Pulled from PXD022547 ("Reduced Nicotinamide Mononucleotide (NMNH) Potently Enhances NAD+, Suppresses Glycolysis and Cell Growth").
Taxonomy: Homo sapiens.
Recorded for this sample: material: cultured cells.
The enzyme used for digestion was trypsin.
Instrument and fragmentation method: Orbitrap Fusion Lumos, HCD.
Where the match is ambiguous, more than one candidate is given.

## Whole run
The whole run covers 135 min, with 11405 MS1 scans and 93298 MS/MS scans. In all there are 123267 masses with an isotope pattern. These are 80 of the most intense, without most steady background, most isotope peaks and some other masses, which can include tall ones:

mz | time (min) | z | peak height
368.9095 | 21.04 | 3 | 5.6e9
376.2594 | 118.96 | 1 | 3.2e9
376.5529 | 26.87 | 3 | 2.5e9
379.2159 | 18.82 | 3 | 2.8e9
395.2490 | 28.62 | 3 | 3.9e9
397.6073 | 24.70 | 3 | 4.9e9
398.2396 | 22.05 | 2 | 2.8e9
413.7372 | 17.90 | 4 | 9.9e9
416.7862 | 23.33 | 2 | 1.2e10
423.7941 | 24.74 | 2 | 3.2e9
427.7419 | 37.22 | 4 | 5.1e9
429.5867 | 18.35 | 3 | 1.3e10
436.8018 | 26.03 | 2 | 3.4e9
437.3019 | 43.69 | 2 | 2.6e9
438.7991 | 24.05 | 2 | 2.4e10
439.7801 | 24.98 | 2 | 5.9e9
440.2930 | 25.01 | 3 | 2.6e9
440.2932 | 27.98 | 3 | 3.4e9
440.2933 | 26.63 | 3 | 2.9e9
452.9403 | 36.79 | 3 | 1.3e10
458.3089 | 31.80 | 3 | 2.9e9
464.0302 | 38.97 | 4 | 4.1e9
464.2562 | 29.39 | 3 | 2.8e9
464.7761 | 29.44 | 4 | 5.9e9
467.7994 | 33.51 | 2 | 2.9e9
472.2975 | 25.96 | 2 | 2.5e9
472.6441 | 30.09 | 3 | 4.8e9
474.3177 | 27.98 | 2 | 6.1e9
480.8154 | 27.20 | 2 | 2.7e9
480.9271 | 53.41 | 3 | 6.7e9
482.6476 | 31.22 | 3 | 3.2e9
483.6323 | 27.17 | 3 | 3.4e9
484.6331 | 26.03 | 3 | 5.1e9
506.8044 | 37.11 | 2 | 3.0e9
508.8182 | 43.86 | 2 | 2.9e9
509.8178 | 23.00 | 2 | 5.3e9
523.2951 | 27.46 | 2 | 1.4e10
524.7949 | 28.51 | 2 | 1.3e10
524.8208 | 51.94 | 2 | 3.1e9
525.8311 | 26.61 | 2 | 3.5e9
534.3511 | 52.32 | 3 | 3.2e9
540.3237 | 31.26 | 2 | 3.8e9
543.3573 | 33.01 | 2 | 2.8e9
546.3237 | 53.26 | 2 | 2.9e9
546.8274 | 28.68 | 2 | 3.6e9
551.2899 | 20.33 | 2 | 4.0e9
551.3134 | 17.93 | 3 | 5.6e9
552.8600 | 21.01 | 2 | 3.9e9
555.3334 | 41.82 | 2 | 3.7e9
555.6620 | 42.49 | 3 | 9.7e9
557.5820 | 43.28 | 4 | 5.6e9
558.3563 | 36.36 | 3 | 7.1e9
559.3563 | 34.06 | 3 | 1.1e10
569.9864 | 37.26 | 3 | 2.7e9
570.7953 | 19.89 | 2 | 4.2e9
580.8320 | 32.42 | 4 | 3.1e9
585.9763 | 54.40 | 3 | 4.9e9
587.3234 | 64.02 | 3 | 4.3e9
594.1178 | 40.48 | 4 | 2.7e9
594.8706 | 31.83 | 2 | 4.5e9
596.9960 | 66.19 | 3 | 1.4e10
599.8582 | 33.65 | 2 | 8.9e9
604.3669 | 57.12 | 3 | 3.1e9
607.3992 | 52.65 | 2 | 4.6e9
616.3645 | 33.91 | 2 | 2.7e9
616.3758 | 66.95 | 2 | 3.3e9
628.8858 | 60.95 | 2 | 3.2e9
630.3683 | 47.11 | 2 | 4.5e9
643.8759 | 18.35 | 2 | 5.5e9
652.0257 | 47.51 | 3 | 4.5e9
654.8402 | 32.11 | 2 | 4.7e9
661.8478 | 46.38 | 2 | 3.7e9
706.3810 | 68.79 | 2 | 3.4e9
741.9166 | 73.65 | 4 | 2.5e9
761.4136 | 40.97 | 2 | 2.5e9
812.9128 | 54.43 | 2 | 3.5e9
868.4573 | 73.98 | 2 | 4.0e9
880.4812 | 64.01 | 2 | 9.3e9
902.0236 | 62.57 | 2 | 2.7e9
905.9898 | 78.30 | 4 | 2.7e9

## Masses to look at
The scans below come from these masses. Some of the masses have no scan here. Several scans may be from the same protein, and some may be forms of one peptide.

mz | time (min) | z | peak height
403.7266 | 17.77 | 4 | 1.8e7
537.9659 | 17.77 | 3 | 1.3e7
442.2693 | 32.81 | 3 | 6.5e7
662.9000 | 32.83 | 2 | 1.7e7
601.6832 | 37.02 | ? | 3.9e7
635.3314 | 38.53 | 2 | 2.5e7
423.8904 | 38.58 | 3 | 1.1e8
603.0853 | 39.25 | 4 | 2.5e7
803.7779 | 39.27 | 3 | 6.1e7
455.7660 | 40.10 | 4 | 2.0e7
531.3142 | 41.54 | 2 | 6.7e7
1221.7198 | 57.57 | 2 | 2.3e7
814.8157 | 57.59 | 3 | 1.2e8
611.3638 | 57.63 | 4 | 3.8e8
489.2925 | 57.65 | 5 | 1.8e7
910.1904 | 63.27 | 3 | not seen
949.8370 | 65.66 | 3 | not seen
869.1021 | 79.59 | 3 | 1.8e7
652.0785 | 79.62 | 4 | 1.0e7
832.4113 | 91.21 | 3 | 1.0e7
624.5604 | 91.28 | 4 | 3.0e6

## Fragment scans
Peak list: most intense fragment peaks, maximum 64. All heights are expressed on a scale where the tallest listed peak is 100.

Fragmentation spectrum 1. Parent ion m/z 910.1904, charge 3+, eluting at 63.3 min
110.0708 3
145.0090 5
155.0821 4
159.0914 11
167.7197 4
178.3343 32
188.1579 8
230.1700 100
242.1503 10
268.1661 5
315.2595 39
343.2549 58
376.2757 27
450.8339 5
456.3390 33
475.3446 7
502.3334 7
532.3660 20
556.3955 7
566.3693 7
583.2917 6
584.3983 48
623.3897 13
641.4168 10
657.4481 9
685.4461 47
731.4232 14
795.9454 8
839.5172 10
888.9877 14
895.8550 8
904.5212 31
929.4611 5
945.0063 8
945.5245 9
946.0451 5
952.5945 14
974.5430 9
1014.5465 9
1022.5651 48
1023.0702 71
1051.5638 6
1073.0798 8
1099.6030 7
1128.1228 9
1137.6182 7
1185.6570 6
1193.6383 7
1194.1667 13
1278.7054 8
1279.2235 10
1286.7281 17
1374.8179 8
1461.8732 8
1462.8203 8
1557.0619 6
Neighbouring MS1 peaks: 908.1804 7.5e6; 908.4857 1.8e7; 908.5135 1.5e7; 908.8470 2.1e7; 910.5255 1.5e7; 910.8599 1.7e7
Possible sequences:
#1 [+229.1629]-IIQTPGLWESENQNK[+229.1629]GVK[+229.1629] | 0.99
Protein: Ras-related protein Rab-18 (RAB18, Q9NP72)
Annotated peaks: 230.1700 tag ion, 1023.0702 y14^2 isotope, 343.2549 b1, 584.3983 b3, 1022.5651 y14^2, 685.4461 b4, 315.2595 a1, 456.3390 b2, 904.5212 precursor-NH3^3, 376.2757 y1, 532.3660 y3, 731.4232 y9^2, 952.5945 b7, 888.9877 y11^2, 623.3897 y7^2, 159.0914 imm(W), 839.5172 b6, 242.1503 IQ internal, 945.5245 y12^2, 1128.1228 y16-H2O^2, 657.4481 a4, 795.9454 y10^2, 1374.8179 y8, 1073.0798 y15^2, 475.3446 y2, 556.3955 a3, 566.3693 y6^2, 502.3334 y5^2, 583.2917 PGLWE internal, 268.1661 PGL internal, 155.0821 PG internal

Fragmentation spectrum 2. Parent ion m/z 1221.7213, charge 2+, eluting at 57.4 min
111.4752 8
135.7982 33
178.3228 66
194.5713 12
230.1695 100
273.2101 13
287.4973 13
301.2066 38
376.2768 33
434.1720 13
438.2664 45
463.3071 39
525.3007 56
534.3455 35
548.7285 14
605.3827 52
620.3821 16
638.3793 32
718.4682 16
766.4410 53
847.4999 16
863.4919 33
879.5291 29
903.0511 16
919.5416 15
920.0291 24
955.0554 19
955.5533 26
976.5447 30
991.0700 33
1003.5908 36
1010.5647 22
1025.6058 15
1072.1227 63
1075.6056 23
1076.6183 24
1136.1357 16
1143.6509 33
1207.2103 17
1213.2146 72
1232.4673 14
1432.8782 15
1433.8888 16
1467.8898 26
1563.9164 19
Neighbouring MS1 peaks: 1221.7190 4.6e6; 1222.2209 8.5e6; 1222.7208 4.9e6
Possible sequences:
#1 [+229.1629]-AHSIQIMK[+229.1629]VEEIAASK[+229.1629] | 0.99
Protein: Large ribosomal subunit protein eL20 (RPL18A, Q02543)
Annotated peaks: 230.1695 tag ion, 1213.2146 precursor-NH3^2, 525.3007 b3, 766.4410 b5, 605.3827 y4, 438.2664 b2, 463.3071 y2, 301.2066 b1, 534.3455 y3, 376.2768 y1, 638.3793 b4, 976.5447 y7, 879.5291 b6, 955.5533 b13^2 isotope, 1076.6183 y8 isotope, 1075.6056 y8, 1010.5647 b7, 1563.9164 y10, 955.0554 b13^2, 620.3821 b4-H2O, 718.4682 y5, 847.4999 y6, 1433.8888 y9 isotope, 1432.8782 y9, 919.5416 b12^2, 273.2101 a1

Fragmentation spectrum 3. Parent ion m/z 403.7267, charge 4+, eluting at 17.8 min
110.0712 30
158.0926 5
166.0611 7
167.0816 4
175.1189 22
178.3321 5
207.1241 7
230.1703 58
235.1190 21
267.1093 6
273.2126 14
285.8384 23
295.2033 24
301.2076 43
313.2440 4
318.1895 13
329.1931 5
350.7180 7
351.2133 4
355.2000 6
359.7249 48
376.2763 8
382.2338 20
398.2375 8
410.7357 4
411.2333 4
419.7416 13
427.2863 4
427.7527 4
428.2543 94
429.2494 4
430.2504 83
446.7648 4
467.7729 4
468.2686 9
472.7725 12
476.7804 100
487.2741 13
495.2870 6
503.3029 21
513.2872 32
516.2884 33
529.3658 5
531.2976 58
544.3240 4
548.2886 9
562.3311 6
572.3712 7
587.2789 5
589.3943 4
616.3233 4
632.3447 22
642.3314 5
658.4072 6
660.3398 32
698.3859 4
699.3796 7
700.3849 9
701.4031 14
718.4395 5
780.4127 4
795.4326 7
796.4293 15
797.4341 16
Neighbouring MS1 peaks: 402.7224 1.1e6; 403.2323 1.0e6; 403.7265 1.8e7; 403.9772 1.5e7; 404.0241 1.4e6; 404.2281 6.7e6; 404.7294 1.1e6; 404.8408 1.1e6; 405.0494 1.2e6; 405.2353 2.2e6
Possible sequences:
#1 [+229.1629]-AETEPHEGK[+229.1629]R | 0.99
Protein: Protein BUD31 homolog (BUD31, P41223)
Annotated peaks: 476.7804 y6^2, 428.2543 y5^2, 430.2504 b2, 230.1703 tag ion, 531.2976 b3, 359.7249 y4^2, 301.2076 b1, 660.3398 b4, 513.2872 b3-H2O, 110.0712 imm(H), 295.2033 y3^2, 285.8384 y5^3, 175.1189 y1, 632.3447 a4, 503.3029 a3, 235.1190 PH internal, 273.2126 a1, 318.1895 y6^3, 419.7416 y5-NH3^2, 468.2686 y6-NH3^2, 350.7180 y4-H2O^2, 572.3712 y3-NH3, 207.1241 PH-CO internal, 267.1093 HE internal, 642.3314 b4-H2O, 718.4395 y4, 158.0926 y1-NH3, 351.2133 y4-NH3^2, 589.3943 y3, 467.7729 y6-H2O^2

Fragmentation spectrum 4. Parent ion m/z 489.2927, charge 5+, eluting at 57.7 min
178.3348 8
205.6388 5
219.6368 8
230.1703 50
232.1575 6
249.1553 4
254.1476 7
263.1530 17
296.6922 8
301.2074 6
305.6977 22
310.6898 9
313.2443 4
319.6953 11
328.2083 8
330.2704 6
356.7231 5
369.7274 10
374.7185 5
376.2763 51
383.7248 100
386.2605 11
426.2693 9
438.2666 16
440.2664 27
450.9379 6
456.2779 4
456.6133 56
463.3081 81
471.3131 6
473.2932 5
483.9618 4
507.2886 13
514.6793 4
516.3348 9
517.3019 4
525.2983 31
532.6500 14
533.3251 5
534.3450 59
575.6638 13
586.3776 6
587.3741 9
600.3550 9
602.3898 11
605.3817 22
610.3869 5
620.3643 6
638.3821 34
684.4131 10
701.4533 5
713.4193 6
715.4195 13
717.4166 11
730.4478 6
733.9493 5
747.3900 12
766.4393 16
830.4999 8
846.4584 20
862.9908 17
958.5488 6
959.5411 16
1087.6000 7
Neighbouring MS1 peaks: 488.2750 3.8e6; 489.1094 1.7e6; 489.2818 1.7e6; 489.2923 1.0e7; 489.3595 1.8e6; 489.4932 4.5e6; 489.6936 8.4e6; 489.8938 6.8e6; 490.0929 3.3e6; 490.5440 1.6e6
Same neutral mass as scan 2, at another charge and at about the same time. Recurring here: that scan's b2, b3, b4, b5, y1, y2, y3 and y4.
Possible sequences:
#1 [+229.1629]-AHSIQIMK[+229.1629]VEEIAASK[+229.1629] | 0.99
Protein: Large ribosomal subunit protein eL20 (RPL18A, Q02543)
Annotated peaks: 383.7248 b5^2, 463.3081 y2, 534.3450 y3, 456.6133 b8^3, 376.2763 y1, 230.1703 tag ion, 638.3821 b4, 525.2983 b3, 440.2664 b6^2, 605.3817 y4, 862.9908 b11^2, 263.1530 b3^2, 766.4393 b5, 438.2666 b2, 532.6500 b10^3, 715.4195 K[+229.1629]VEE internal, 575.6638 b11^3, 507.2886 b3-H2O, 717.4166 MK[+229.1629]VE internal, 602.3898 IMK[+229.1629] internal, 319.6953 b4^2, 684.4131 b8^2, 587.3741 y4-H2O, 516.3348 y3-H2O, 310.6898 b4-H2O^2, 219.6368 b2^2, 254.1476 b3-H2O^2, 730.4478 QIMK[+229.1629] internal, 301.2074 b1, 586.3776 K[+229.1629]VE internal, 232.1575 y2^2, 958.5488 y7-H2O, 374.7185 b5-H2O^2, 701.4533 IMK[+229.1629]V internal, 733.9493 b9^2, 610.3869 a4

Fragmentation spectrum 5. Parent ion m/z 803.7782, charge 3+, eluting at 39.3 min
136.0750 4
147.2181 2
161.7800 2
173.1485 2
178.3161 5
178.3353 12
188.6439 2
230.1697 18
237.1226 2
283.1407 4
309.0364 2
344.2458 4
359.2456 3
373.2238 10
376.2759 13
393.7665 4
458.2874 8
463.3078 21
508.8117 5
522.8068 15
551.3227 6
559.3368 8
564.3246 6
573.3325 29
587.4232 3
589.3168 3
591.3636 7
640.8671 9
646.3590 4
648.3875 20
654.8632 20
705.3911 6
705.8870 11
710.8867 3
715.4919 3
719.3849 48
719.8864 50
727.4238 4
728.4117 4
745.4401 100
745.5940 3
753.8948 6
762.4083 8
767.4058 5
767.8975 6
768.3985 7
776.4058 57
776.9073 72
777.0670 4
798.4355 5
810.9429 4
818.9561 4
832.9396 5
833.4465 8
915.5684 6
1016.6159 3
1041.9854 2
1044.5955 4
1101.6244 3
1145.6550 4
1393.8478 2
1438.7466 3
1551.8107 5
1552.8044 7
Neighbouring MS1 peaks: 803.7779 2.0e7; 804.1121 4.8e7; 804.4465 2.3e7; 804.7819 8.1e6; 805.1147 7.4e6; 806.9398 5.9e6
Possible sequences:
#1 [+229.1629]-K[+229.1629]QAEETYENIPGQSK[+229.1629] | 0.99
Protein: Importin-5 (IPO5, O00410)
Annotated peaks: 745.4401 y5, 776.9073 b9^2 isotope, 776.4058 b9^2, 719.8864 b8^2 isotope, 719.3849 b8^2, 573.3325 b6^2, 463.3078 y2, 654.8632 b7^2, 648.3875 y4, 230.1697 tag ion, 522.8068 b5^2, 376.2759 y1, 373.2238 y5^2, 833.4465 b10^2 isotope, 458.2874 b4^2, 591.3636 y3, 768.3985 b9-NH3^2 isotope, 1552.8044 b9 isotope, 767.8975 b9-NH3^2, 564.3246 b6-H2O^2, 915.5684 b4, 832.9396 b10^2, 1551.8107 b9, 767.4058 b9-H2O^2, 393.7665 b3^2, 136.0750 imm(Y), 283.1407 PGQ internal, 728.4117 y5-NH3, 727.4238 y5-H2O, 1145.6550 b6, 715.4919 b2, 587.4232 b1, 359.2456 y1-NH3, 188.6439 y1^2

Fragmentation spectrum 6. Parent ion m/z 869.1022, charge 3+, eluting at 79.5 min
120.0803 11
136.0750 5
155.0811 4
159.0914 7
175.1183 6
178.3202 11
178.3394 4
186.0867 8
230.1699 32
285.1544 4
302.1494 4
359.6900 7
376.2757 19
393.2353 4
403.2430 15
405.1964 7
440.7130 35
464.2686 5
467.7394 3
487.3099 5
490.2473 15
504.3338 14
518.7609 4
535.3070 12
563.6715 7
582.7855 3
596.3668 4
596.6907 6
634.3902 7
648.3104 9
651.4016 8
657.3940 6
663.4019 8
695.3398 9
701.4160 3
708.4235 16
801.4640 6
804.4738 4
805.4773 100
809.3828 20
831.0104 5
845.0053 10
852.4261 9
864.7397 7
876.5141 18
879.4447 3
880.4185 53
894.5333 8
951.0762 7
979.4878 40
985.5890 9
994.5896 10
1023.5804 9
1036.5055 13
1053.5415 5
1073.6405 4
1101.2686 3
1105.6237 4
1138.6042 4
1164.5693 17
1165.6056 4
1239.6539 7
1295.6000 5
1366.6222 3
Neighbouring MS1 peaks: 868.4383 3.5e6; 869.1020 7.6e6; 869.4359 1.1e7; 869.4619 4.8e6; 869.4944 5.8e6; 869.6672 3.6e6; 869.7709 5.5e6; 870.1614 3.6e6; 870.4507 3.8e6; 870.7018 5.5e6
Possible sequences:
#1 [+229.1629]-YAAC[+57.0215]NAVGQMATDFAPGFQK[+229.1629] | 0.99
Protein: Importin-5 (IPO5, O00410)
Annotated peaks: 805.4773 y5, 880.4185 b6, 979.4878 b7, 230.1699 tag ion, 809.3828 b5, 376.2757 y1, 876.5141 y6, 1164.5693 b9, 708.4235 y4, 403.2430 y5^2, 504.3338 y2, 1036.5055 b8, 535.3070 b3, 120.0803 imm(F), 695.3398 b4, 852.4261 a6, 1023.5804 y7, 651.4016 y3, 186.0867 NA internal, 1239.6539 y9, 136.0750 imm(Y), 487.3099 y2-NH3, 1295.6000 b10, 464.2686 b2, 285.1544 NAV internal, 1138.6042 y8, 302.1494 PGF internal, 393.2353 b1, 155.0811 PG internal

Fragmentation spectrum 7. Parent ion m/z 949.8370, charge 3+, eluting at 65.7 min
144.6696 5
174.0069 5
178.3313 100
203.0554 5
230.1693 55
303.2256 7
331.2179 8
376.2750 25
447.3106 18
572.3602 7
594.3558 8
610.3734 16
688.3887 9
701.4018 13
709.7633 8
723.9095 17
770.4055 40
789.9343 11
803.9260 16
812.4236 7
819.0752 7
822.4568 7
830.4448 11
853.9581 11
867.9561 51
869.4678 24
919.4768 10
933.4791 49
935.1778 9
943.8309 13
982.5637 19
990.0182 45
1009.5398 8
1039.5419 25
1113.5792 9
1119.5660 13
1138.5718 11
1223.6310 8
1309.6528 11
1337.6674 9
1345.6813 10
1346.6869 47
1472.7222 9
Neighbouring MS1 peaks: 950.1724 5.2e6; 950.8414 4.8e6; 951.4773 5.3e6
Possible sequences:
#1 [+229.1629]-TAGLEEK[+229.1629]STAC[+57.0215]QMLVC[+57.0215]YAK[+229.1629] | 0.99
Protein: Importin-5 (IPO5, O00410)
Annotated peaks: 230.1693 tag ion, 867.9561 b12^2, 933.4791 b13^2, 990.0182 b14^2, 770.4055 y4, 1039.5419 b15^2, 376.2750 y1, 869.4678 y5, 982.5637 y6, 447.3106 y2, 723.9095 b10^2, 610.3734 y3, 803.9260 b11^2, 943.8309 precursor-H2O^3, 1119.5660 b16^2, 701.4018 b5, 830.4448 b6, 1138.5718 y15^2, 688.3887 b9^2, 1113.5792 y7, 1472.7222 y10, 331.2179 b1, 594.3558 b7^2, 1223.6310 y17^2, 1009.5398 y13^2, 812.4236 b6-H2O, 572.3602 b4, 303.2256 a1

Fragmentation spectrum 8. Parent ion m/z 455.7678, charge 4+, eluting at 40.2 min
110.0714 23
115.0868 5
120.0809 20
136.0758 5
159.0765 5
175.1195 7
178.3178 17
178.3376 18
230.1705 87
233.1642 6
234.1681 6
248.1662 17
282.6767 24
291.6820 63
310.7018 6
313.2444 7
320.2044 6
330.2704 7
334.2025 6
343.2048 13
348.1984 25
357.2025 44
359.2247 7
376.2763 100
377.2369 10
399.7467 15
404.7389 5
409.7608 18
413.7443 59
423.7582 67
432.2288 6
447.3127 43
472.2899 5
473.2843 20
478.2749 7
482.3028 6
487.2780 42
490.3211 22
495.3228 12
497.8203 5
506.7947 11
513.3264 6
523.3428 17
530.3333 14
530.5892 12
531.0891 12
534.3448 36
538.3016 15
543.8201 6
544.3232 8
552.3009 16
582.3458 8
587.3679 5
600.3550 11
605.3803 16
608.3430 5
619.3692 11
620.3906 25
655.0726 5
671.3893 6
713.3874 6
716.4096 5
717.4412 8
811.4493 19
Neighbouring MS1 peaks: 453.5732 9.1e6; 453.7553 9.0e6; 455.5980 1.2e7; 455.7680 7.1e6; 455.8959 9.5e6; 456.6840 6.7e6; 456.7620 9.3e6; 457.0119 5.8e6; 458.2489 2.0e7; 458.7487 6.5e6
Possible sequences:
#1 [+229.1629]-KHSMLFIEASAK[+229.1629] | 0.75
#2 K[+229.1629]HSMLFIEASAK[+229.1629] | 0.25
Protein: Ras-related protein Rab-18 (RAB18, Q9NP72)
Annotated peaks (top candidate): 376.2763 y1, 230.1705 tag ion, 291.6820 b3^2, 413.7443 b5^2, 357.2025 b4^2, 447.3127 y2, 487.2780 b6^2, 534.3448 y3, 348.1984 b4-H2O^2, 282.6767 b3-H2O^2, 110.0714 imm(H), 120.0809 imm(F), 248.1662 b2^2, 605.3803 y4, 495.3228 b2, 478.2749 b6-H2O^2, 330.2704 a1, 543.8201 b7^2, 716.4096 y5-H2O, 404.7389 b5-H2O^2, 587.3679 y4-H2O, 608.3430 b8^2, 159.0765 AS internal

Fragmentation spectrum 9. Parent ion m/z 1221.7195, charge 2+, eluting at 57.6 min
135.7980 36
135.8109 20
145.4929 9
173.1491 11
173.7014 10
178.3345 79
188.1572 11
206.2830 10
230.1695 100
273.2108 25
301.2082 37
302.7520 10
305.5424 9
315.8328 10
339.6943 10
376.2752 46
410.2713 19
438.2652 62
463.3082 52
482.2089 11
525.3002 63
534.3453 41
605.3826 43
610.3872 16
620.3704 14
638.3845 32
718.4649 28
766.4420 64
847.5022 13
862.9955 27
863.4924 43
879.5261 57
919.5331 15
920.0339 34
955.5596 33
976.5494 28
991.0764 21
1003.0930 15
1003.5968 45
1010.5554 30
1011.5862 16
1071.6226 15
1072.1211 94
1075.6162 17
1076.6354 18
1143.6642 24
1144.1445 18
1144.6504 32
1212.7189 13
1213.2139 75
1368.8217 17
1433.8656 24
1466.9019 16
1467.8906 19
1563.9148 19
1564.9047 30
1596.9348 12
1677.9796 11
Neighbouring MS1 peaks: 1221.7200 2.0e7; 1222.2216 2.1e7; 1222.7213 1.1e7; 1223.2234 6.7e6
Same neutral mass as scan 4, in a different charge state and at about the same time. Shared peaks include scan 4's b3, b4, b5, b11^2, y1, y2, y3 and y4.
Possible sequences:
#1 [+229.1629]-AHSIQIMK[+229.1629]VEEIAASK[+229.1629] | 0.99
Protein: Large ribosomal subunit protein eL20 (RPL18A, Q02543)
Annotated peaks: 230.1695 tag ion, 1213.2139 precursor-NH3^2, 766.4420 b5, 525.3002 b3, 438.2652 b2, 879.5261 b6, 463.3082 y2, 376.2752 y1, 605.3826 y4, 863.4924 b11^2 isotope, 534.3453 y3, 301.2082 b1, 638.3845 b4, 1010.5554 b7, 1564.9047 y10 isotope, 718.4649 y5, 976.5494 y7, 862.9955 b11^2, 273.2108 a1, 1563.9148 y10, 410.2713 a2, 1075.6162 y8, 610.3872 a4, 1466.9019 b9, 1003.0930 y14^2, 1071.6226 y15^2, 919.5331 b12^2, 620.3704 b4-H2O, 1212.7189 precursor-H2O^2, 847.5022 y6

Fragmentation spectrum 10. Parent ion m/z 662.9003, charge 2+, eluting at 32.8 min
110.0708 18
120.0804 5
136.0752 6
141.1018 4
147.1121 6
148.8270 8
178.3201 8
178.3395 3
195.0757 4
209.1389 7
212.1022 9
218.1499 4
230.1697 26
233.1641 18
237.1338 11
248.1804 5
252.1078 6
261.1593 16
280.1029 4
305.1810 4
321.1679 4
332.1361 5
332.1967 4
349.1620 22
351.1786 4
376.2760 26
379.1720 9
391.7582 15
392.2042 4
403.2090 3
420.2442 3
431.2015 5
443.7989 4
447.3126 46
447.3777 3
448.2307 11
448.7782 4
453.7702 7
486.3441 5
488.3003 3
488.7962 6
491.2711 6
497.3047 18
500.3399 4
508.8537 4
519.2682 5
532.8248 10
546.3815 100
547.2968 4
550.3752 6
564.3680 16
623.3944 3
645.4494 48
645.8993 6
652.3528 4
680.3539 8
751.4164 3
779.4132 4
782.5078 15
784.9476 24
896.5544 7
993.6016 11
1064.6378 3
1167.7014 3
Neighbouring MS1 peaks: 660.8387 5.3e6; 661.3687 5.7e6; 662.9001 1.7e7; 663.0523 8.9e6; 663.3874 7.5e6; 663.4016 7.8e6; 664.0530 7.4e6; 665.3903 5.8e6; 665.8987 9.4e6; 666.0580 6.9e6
Possible sequences:
#1 IFAPNHVVAK[+229.1629] | 0.99
Protein: Large ribosomal subunit protein eL20 (RPL18A, Q02543)
Annotated peaks: 546.3815 y3, 645.4494 y4, 447.3126 y2, 230.1697 tag ion, 376.2760 y1, 349.1620 PNH internal, 497.3047 y7^2, 110.0708 imm(H), 233.1641 a2, 261.1593 b2, 782.5078 y5, 391.7582 y5^2, 448.2307 PNHV internal, 993.6016 y7, 237.1338 HV internal, 532.8248 y8^2, 212.1022 PN internal, 680.3539 b6, 209.1389 HV-CO internal, 896.5544 y6, 488.7962 y7-NH3^2, 252.1078 NH internal, 120.0804 imm(F), 779.4132 b7, 547.2968 PNHVV internal, 351.1786 NHV internal, 652.3528 a6, 332.1967 b3, 448.7782 y6^2, 1064.6378 y8

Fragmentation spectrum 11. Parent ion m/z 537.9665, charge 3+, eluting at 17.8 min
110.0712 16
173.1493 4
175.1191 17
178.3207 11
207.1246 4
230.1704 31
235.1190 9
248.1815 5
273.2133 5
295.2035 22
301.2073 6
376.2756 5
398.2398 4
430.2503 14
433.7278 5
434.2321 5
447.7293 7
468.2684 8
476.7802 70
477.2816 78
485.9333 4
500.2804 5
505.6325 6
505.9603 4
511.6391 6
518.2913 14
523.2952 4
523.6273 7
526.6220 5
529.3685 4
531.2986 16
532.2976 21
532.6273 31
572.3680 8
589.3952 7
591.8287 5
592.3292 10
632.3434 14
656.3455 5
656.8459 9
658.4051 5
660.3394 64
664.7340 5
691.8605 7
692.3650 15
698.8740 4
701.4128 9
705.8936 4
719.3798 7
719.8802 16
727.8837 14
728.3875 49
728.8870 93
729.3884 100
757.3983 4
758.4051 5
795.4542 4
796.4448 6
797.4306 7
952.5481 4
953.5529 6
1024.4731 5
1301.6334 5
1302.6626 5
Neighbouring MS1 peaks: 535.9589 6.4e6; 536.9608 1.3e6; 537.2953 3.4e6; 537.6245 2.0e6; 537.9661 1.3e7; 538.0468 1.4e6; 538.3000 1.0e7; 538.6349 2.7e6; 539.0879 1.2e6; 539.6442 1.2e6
The same neutral mass as scan 3, in a different charge state and at about the same time. Recurring here: that scan's b1, b2, b3, b4, y1, y3, y3^2 and y6^2.
Possible sequences:
#1 [+229.1629]-AETEPHEGK[+229.1629]R | 0.99
Protein: Protein BUD31 homolog (BUD31, P41223)
Annotated peaks: 477.2816 y6^2 isotope, 476.7802 y6^2, 660.3394 b4, 532.6273 precursor-NH3^3 isotope, 230.1704 tag ion, 295.2035 y3^2, 532.2976 precursor-NH3^3, 175.1191 y1, 110.0712 imm(H), 531.2986 b3, 430.2503 b2, 632.3434 a4, 701.4128 y4-NH3, 572.3680 y3-NH3, 468.2684 y6-NH3^2, 589.3952 y3, 447.7293 b6^2, 301.2073 b1, 591.8287 y8^2, 656.3455 y9^2, 273.2133 a1, 952.5481 y6, 757.3983 b5

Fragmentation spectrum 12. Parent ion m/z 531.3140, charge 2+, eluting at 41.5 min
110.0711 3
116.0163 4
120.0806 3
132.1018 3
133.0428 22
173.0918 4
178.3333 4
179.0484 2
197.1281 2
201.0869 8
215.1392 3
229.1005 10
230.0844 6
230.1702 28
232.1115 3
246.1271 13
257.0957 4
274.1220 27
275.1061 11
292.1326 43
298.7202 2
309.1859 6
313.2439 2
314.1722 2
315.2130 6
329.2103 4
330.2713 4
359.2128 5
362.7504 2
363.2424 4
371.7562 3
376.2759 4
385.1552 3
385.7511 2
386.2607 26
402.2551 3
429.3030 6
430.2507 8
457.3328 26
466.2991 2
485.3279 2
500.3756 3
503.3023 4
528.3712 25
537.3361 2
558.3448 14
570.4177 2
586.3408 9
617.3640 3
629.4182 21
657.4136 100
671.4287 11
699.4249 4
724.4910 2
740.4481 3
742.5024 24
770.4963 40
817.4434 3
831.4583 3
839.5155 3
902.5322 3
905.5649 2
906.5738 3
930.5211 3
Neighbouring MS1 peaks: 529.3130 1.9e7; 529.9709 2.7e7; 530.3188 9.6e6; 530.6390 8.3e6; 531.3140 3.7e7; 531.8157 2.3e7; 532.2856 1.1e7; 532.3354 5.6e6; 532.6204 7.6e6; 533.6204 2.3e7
Possible sequences:
#1 VK[+229.1629]AELC[+57.0215]L | 0.90
Protein: Adenylosuccinate lyase (ADSL, P30566)
Annotated peaks: 657.4136 b4, 292.1326 y2, 770.4963 b5, 230.1702 tag ion, 274.1220 y2-H2O, 457.3328 b2, 528.3712 b3, 742.5024 a5, 133.0428 imm(C(cam)), 629.4182 a4, 558.3448 K[+229.1629]AE internal, 671.4287 K[+229.1629]AEL internal, 201.0869 AE internal, 429.3030 K[+229.1629]A internal, 173.0918 AE-CO internal, 329.2103 b4^2, 930.5211 b6, 132.1018 y1, 500.3756 a3, 902.5322 a6, 314.1722 AEL internal, 385.7511 b5^2

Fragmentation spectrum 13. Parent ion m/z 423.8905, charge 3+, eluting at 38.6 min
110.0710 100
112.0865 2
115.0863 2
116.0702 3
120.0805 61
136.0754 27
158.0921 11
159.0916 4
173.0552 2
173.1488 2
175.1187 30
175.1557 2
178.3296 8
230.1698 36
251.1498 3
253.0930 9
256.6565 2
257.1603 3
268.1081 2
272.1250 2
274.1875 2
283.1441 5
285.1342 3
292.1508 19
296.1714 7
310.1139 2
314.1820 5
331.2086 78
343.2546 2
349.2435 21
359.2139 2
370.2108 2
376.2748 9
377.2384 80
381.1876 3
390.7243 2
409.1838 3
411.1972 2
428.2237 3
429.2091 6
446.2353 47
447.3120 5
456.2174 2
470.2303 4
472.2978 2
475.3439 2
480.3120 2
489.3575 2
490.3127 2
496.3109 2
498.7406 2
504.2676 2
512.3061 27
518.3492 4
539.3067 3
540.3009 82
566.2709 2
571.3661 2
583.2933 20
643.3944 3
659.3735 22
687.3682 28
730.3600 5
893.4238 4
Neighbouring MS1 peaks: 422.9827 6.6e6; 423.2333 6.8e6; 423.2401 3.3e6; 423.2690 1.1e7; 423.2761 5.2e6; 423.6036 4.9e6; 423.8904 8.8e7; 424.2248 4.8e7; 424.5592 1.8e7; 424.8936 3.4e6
Possible sequences:
#1 [+229.1629]-FYFHDGVR | 0.99
Protein: Importin-5 (IPO5, O00410)
Annotated peaks: 110.0710 imm(H), 540.3009 b2, 377.2384 b1, 331.2086 y3, 120.0805 imm(F), 446.2353 y4, 230.1698 tag ion, 175.1187 y1, 687.3682 b3, 136.0754 imm(Y), 512.3061 a2, 659.3735 a3, 349.2435 a1, 583.2933 y5, 292.1508 y5^2, 158.0921 y1-NH3, 253.0930 HD internal, 429.2091 y4-NH3, 314.1820 y3-NH3, 283.1441 y5-H2O^2, 730.3600 y6, 470.2303 b5^2, 893.4238 y7, 409.1838 HDGV internal, 285.1342 FH internal, 257.1603 y2-NH3, 428.2237 y4-H2O, 112.0865 imm(R-NH3), 274.1875 y2, 310.1139 HDG internal, 566.2709 y5-NH3, 498.7406 b6^2, 272.1250 DGV internal, 173.0552 DG internal

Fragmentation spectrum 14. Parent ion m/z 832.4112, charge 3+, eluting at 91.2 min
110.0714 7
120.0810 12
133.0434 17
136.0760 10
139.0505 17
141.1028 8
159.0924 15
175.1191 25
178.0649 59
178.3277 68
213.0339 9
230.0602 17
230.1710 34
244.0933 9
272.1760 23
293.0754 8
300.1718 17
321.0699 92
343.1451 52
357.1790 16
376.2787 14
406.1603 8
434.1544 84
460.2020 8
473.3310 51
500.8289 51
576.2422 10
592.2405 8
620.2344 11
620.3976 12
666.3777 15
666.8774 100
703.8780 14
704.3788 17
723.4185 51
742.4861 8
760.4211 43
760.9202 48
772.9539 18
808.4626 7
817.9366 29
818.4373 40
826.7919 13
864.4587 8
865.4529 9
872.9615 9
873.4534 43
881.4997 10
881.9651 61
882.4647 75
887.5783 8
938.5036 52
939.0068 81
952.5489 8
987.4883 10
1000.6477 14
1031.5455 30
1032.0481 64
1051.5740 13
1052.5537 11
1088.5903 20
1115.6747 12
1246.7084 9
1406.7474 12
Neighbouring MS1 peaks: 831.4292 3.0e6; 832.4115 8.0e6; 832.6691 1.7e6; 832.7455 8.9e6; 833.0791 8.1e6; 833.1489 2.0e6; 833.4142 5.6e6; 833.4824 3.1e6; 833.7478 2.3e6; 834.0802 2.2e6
Possible sequences:
#1 C[+57.0215]C[+57.0215]LWIQDLC[+57.0215]MDLQNLK[+229.1629]R | 0.99
Protein: Adenylosuccinate lyase (ADSL, P30566)
Annotated peaks: 321.0699 b2, 434.1544 b3, 939.0068 y13^2 isotope, 882.4647 y12^2 isotope, 1032.0481 y14^2 isotope, 881.9651 y12^2, 938.5036 y13^2, 500.8289 y6^2, 760.9202 y10^2 isotope, 760.4211 y10^2, 873.4534 y12-NH3^2, 818.4373 y11^2 isotope, 230.1710 tag ion, 1031.5455 y14^2, 817.9366 y11^2, 175.1191 y1, 704.3788 y9^2 isotope, 133.0434 a1, 357.1790 IQD internal, 159.0924 imm(W), 703.8780 y9^2, 1000.6477 y6, 1406.7474 y9, 1115.6747 y7, 620.2344 b4, 1246.7084 y8, 872.9615 y12-H2O^2, 460.2020 C[+57.0215]LW internal, 592.2405 a4, 406.1603 a3, 293.0754 a2, 742.4861 y4-NH3

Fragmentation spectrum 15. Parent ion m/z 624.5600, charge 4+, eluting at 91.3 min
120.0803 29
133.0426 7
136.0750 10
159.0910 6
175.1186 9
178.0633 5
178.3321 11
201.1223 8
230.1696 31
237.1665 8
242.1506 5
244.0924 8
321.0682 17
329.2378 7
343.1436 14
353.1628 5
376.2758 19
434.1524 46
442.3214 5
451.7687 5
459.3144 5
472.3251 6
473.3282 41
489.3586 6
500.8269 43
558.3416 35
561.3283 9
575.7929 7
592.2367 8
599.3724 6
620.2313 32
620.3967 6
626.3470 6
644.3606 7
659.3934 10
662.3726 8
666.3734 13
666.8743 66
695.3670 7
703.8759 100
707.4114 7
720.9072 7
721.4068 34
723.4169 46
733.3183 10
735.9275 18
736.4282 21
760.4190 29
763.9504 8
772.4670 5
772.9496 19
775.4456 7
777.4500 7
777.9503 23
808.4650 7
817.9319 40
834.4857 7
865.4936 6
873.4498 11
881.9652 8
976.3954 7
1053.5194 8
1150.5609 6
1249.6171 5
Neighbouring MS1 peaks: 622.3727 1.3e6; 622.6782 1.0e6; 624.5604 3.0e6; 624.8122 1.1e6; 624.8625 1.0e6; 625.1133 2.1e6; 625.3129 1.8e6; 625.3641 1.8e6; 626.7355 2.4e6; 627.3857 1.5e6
The same neutral mass as scan 14, at another charge and at about the same time. Recurring here: scan 14's b3, b4, y1, y6^2, y9^2, y10^2, y11^2 and y12^2.
Possible sequences:
#1 C[+57.0215]C[+57.0215]LWIQDLC[+57.0215]MDLQNLK[+229.1629]R | 0.99
Protein: Adenylosuccinate lyase (ADSL, P30566)
Annotated peaks: 703.8759 y9^2, 434.1524 b3, 500.8269 y6^2, 817.9319 y11^2, 558.3416 y7^2, 620.2313 b4, 230.1696 tag ion, 760.4190 y10^2, 321.0682 b2, 873.4498 y12-NH3^2, 733.3183 b5, 175.1186 y1, 881.9652 y12^2, 592.2367 a4, 976.3954 b7, 133.0426 a1, 695.3670 y9-NH3^2, 159.0910 imm(W)

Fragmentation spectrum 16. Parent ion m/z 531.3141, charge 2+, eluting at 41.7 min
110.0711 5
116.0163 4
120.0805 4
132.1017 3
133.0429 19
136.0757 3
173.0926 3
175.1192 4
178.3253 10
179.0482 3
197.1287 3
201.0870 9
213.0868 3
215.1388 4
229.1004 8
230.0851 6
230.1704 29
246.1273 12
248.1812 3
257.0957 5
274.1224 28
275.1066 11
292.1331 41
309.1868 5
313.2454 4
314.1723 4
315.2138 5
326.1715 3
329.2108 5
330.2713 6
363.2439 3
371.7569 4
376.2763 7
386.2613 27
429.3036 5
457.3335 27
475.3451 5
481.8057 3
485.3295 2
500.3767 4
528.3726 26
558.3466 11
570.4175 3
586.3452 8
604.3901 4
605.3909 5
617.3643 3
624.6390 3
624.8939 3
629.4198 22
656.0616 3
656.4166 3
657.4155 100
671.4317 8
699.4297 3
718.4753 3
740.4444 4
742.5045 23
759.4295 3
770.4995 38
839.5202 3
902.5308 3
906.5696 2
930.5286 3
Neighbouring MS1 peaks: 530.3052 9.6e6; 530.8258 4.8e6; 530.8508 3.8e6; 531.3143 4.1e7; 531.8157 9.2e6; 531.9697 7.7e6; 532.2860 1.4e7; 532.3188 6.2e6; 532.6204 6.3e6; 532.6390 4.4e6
The same precursor as scan 12 and at about the same time. The peaks in common include scan 12's b2, b3, b4, b4^2, b5, b6, y1 and y2.
Possible sequences:
#1 VK[+229.1629]AELC[+57.0215]L | 0.90
Protein: Adenylosuccinate lyase (ADSL, P30566)
Annotated peaks: 657.4155 b4, 292.1331 y2, 770.4995 b5, 230.1704 tag ion, 274.1224 y2-H2O, 457.3335 b2, 528.3726 b3, 742.5045 a5, 629.4198 a4, 133.0429 imm(C(cam)), 558.3466 K[+229.1629]AE internal, 671.4317 K[+229.1629]AEL internal, 329.2108 b4^2, 500.3767 a3, 314.1723 AEL internal, 930.5286 b6, 902.5308 a6, 132.1017 y1

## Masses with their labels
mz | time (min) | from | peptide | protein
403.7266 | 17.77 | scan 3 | [+229.1629]-AETEPHEGK[+229.1629]R | BUD31
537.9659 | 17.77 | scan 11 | [+229.1629]-AETEPHEGK[+229.1629]R | BUD31
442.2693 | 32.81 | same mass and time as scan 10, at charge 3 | IFAPNHVVAK[+229.1629] | RPL18A
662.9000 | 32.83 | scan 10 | IFAPNHVVAK[+229.1629] | RPL18A
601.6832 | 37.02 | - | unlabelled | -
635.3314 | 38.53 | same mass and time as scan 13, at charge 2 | [+229.1629]-FYFHDGVR | IPO5
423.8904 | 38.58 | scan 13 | [+229.1629]-FYFHDGVR | IPO5
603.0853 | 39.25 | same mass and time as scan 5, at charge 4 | [+229.1629]-K[+229.1629]QAEETYENIPGQSK[+229.1629] | IPO5
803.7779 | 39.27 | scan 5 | [+229.1629]-K[+229.1629]QAEETYENIPGQSK[+229.1629] | IPO5
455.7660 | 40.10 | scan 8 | [+229.1629]-KHSMLFIEASAK[+229.1629] (site uncertain) | RAB18
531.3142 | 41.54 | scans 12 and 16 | VK[+229.1629]AELC[+57.0215]L | ADSL
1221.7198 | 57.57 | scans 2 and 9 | [+229.1629]-AHSIQIMK[+229.1629]VEEIAASK[+229.1629] | RPL18A
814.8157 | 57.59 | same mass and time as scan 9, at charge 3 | [+229.1629]-AHSIQIMK[+229.1629]VEEIAASK[+229.1629] | RPL18A
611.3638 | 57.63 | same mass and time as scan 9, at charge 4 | [+229.1629]-AHSIQIMK[+229.1629]VEEIAASK[+229.1629] | RPL18A
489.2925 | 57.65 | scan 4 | [+229.1629]-AHSIQIMK[+229.1629]VEEIAASK[+229.1629] | RPL18A
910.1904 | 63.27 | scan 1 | [+229.1629]-IIQTPGLWESENQNK[+229.1629]GVK[+229.1629] | RAB18
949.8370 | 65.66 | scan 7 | [+229.1629]-TAGLEEK[+229.1629]STAC[+57.0215]QMLVC[+57.0215]YAK[+229.1629] | IPO5
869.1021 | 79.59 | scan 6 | [+229.1629]-YAAC[+57.0215]NAVGQMATDFAPGFQK[+229.1629] | IPO5
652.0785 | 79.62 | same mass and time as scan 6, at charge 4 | [+229.1629]-YAAC[+57.0215]NAVGQMATDFAPGFQK[+229.1629] | IPO5
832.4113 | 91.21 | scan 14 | C[+57.0215]C[+57.0215]LWIQDLC[+57.0215]MDLQNLK[+229.1629]R | ADSL
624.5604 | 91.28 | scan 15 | C[+57.0215]C[+57.0215]LWIQDLC[+57.0215]MDLQNLK[+229.1629]R | ADSL

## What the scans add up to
- Scans 1 and 8: 2 peptides of Ras-related protein Rab-18 (RAB18, Q9NP72). These scans cover residues 142-153 and 169-186 of its 206 residues.
- Scans 2, 4, 9 and 10: 2 peptides of Large ribosomal subunit protein eL20 (RPL18A, Q02543). These scans cover residues 32-41 and 121-136 of its 176 residues.
- Scans 5, 6, 7 and 13: 4 peptides of Importin-5 (IPO5, O00410). These scans cover residues 27-41, 417-436, 672-690 and 713-720 of its 1097 residues.
- Scans 12, 14, 15 and 16: 2 peptides of Adenylosuccinate lyase (ADSL, P30566). These scans cover residues 172-188 and 478-484 of its 484 residues.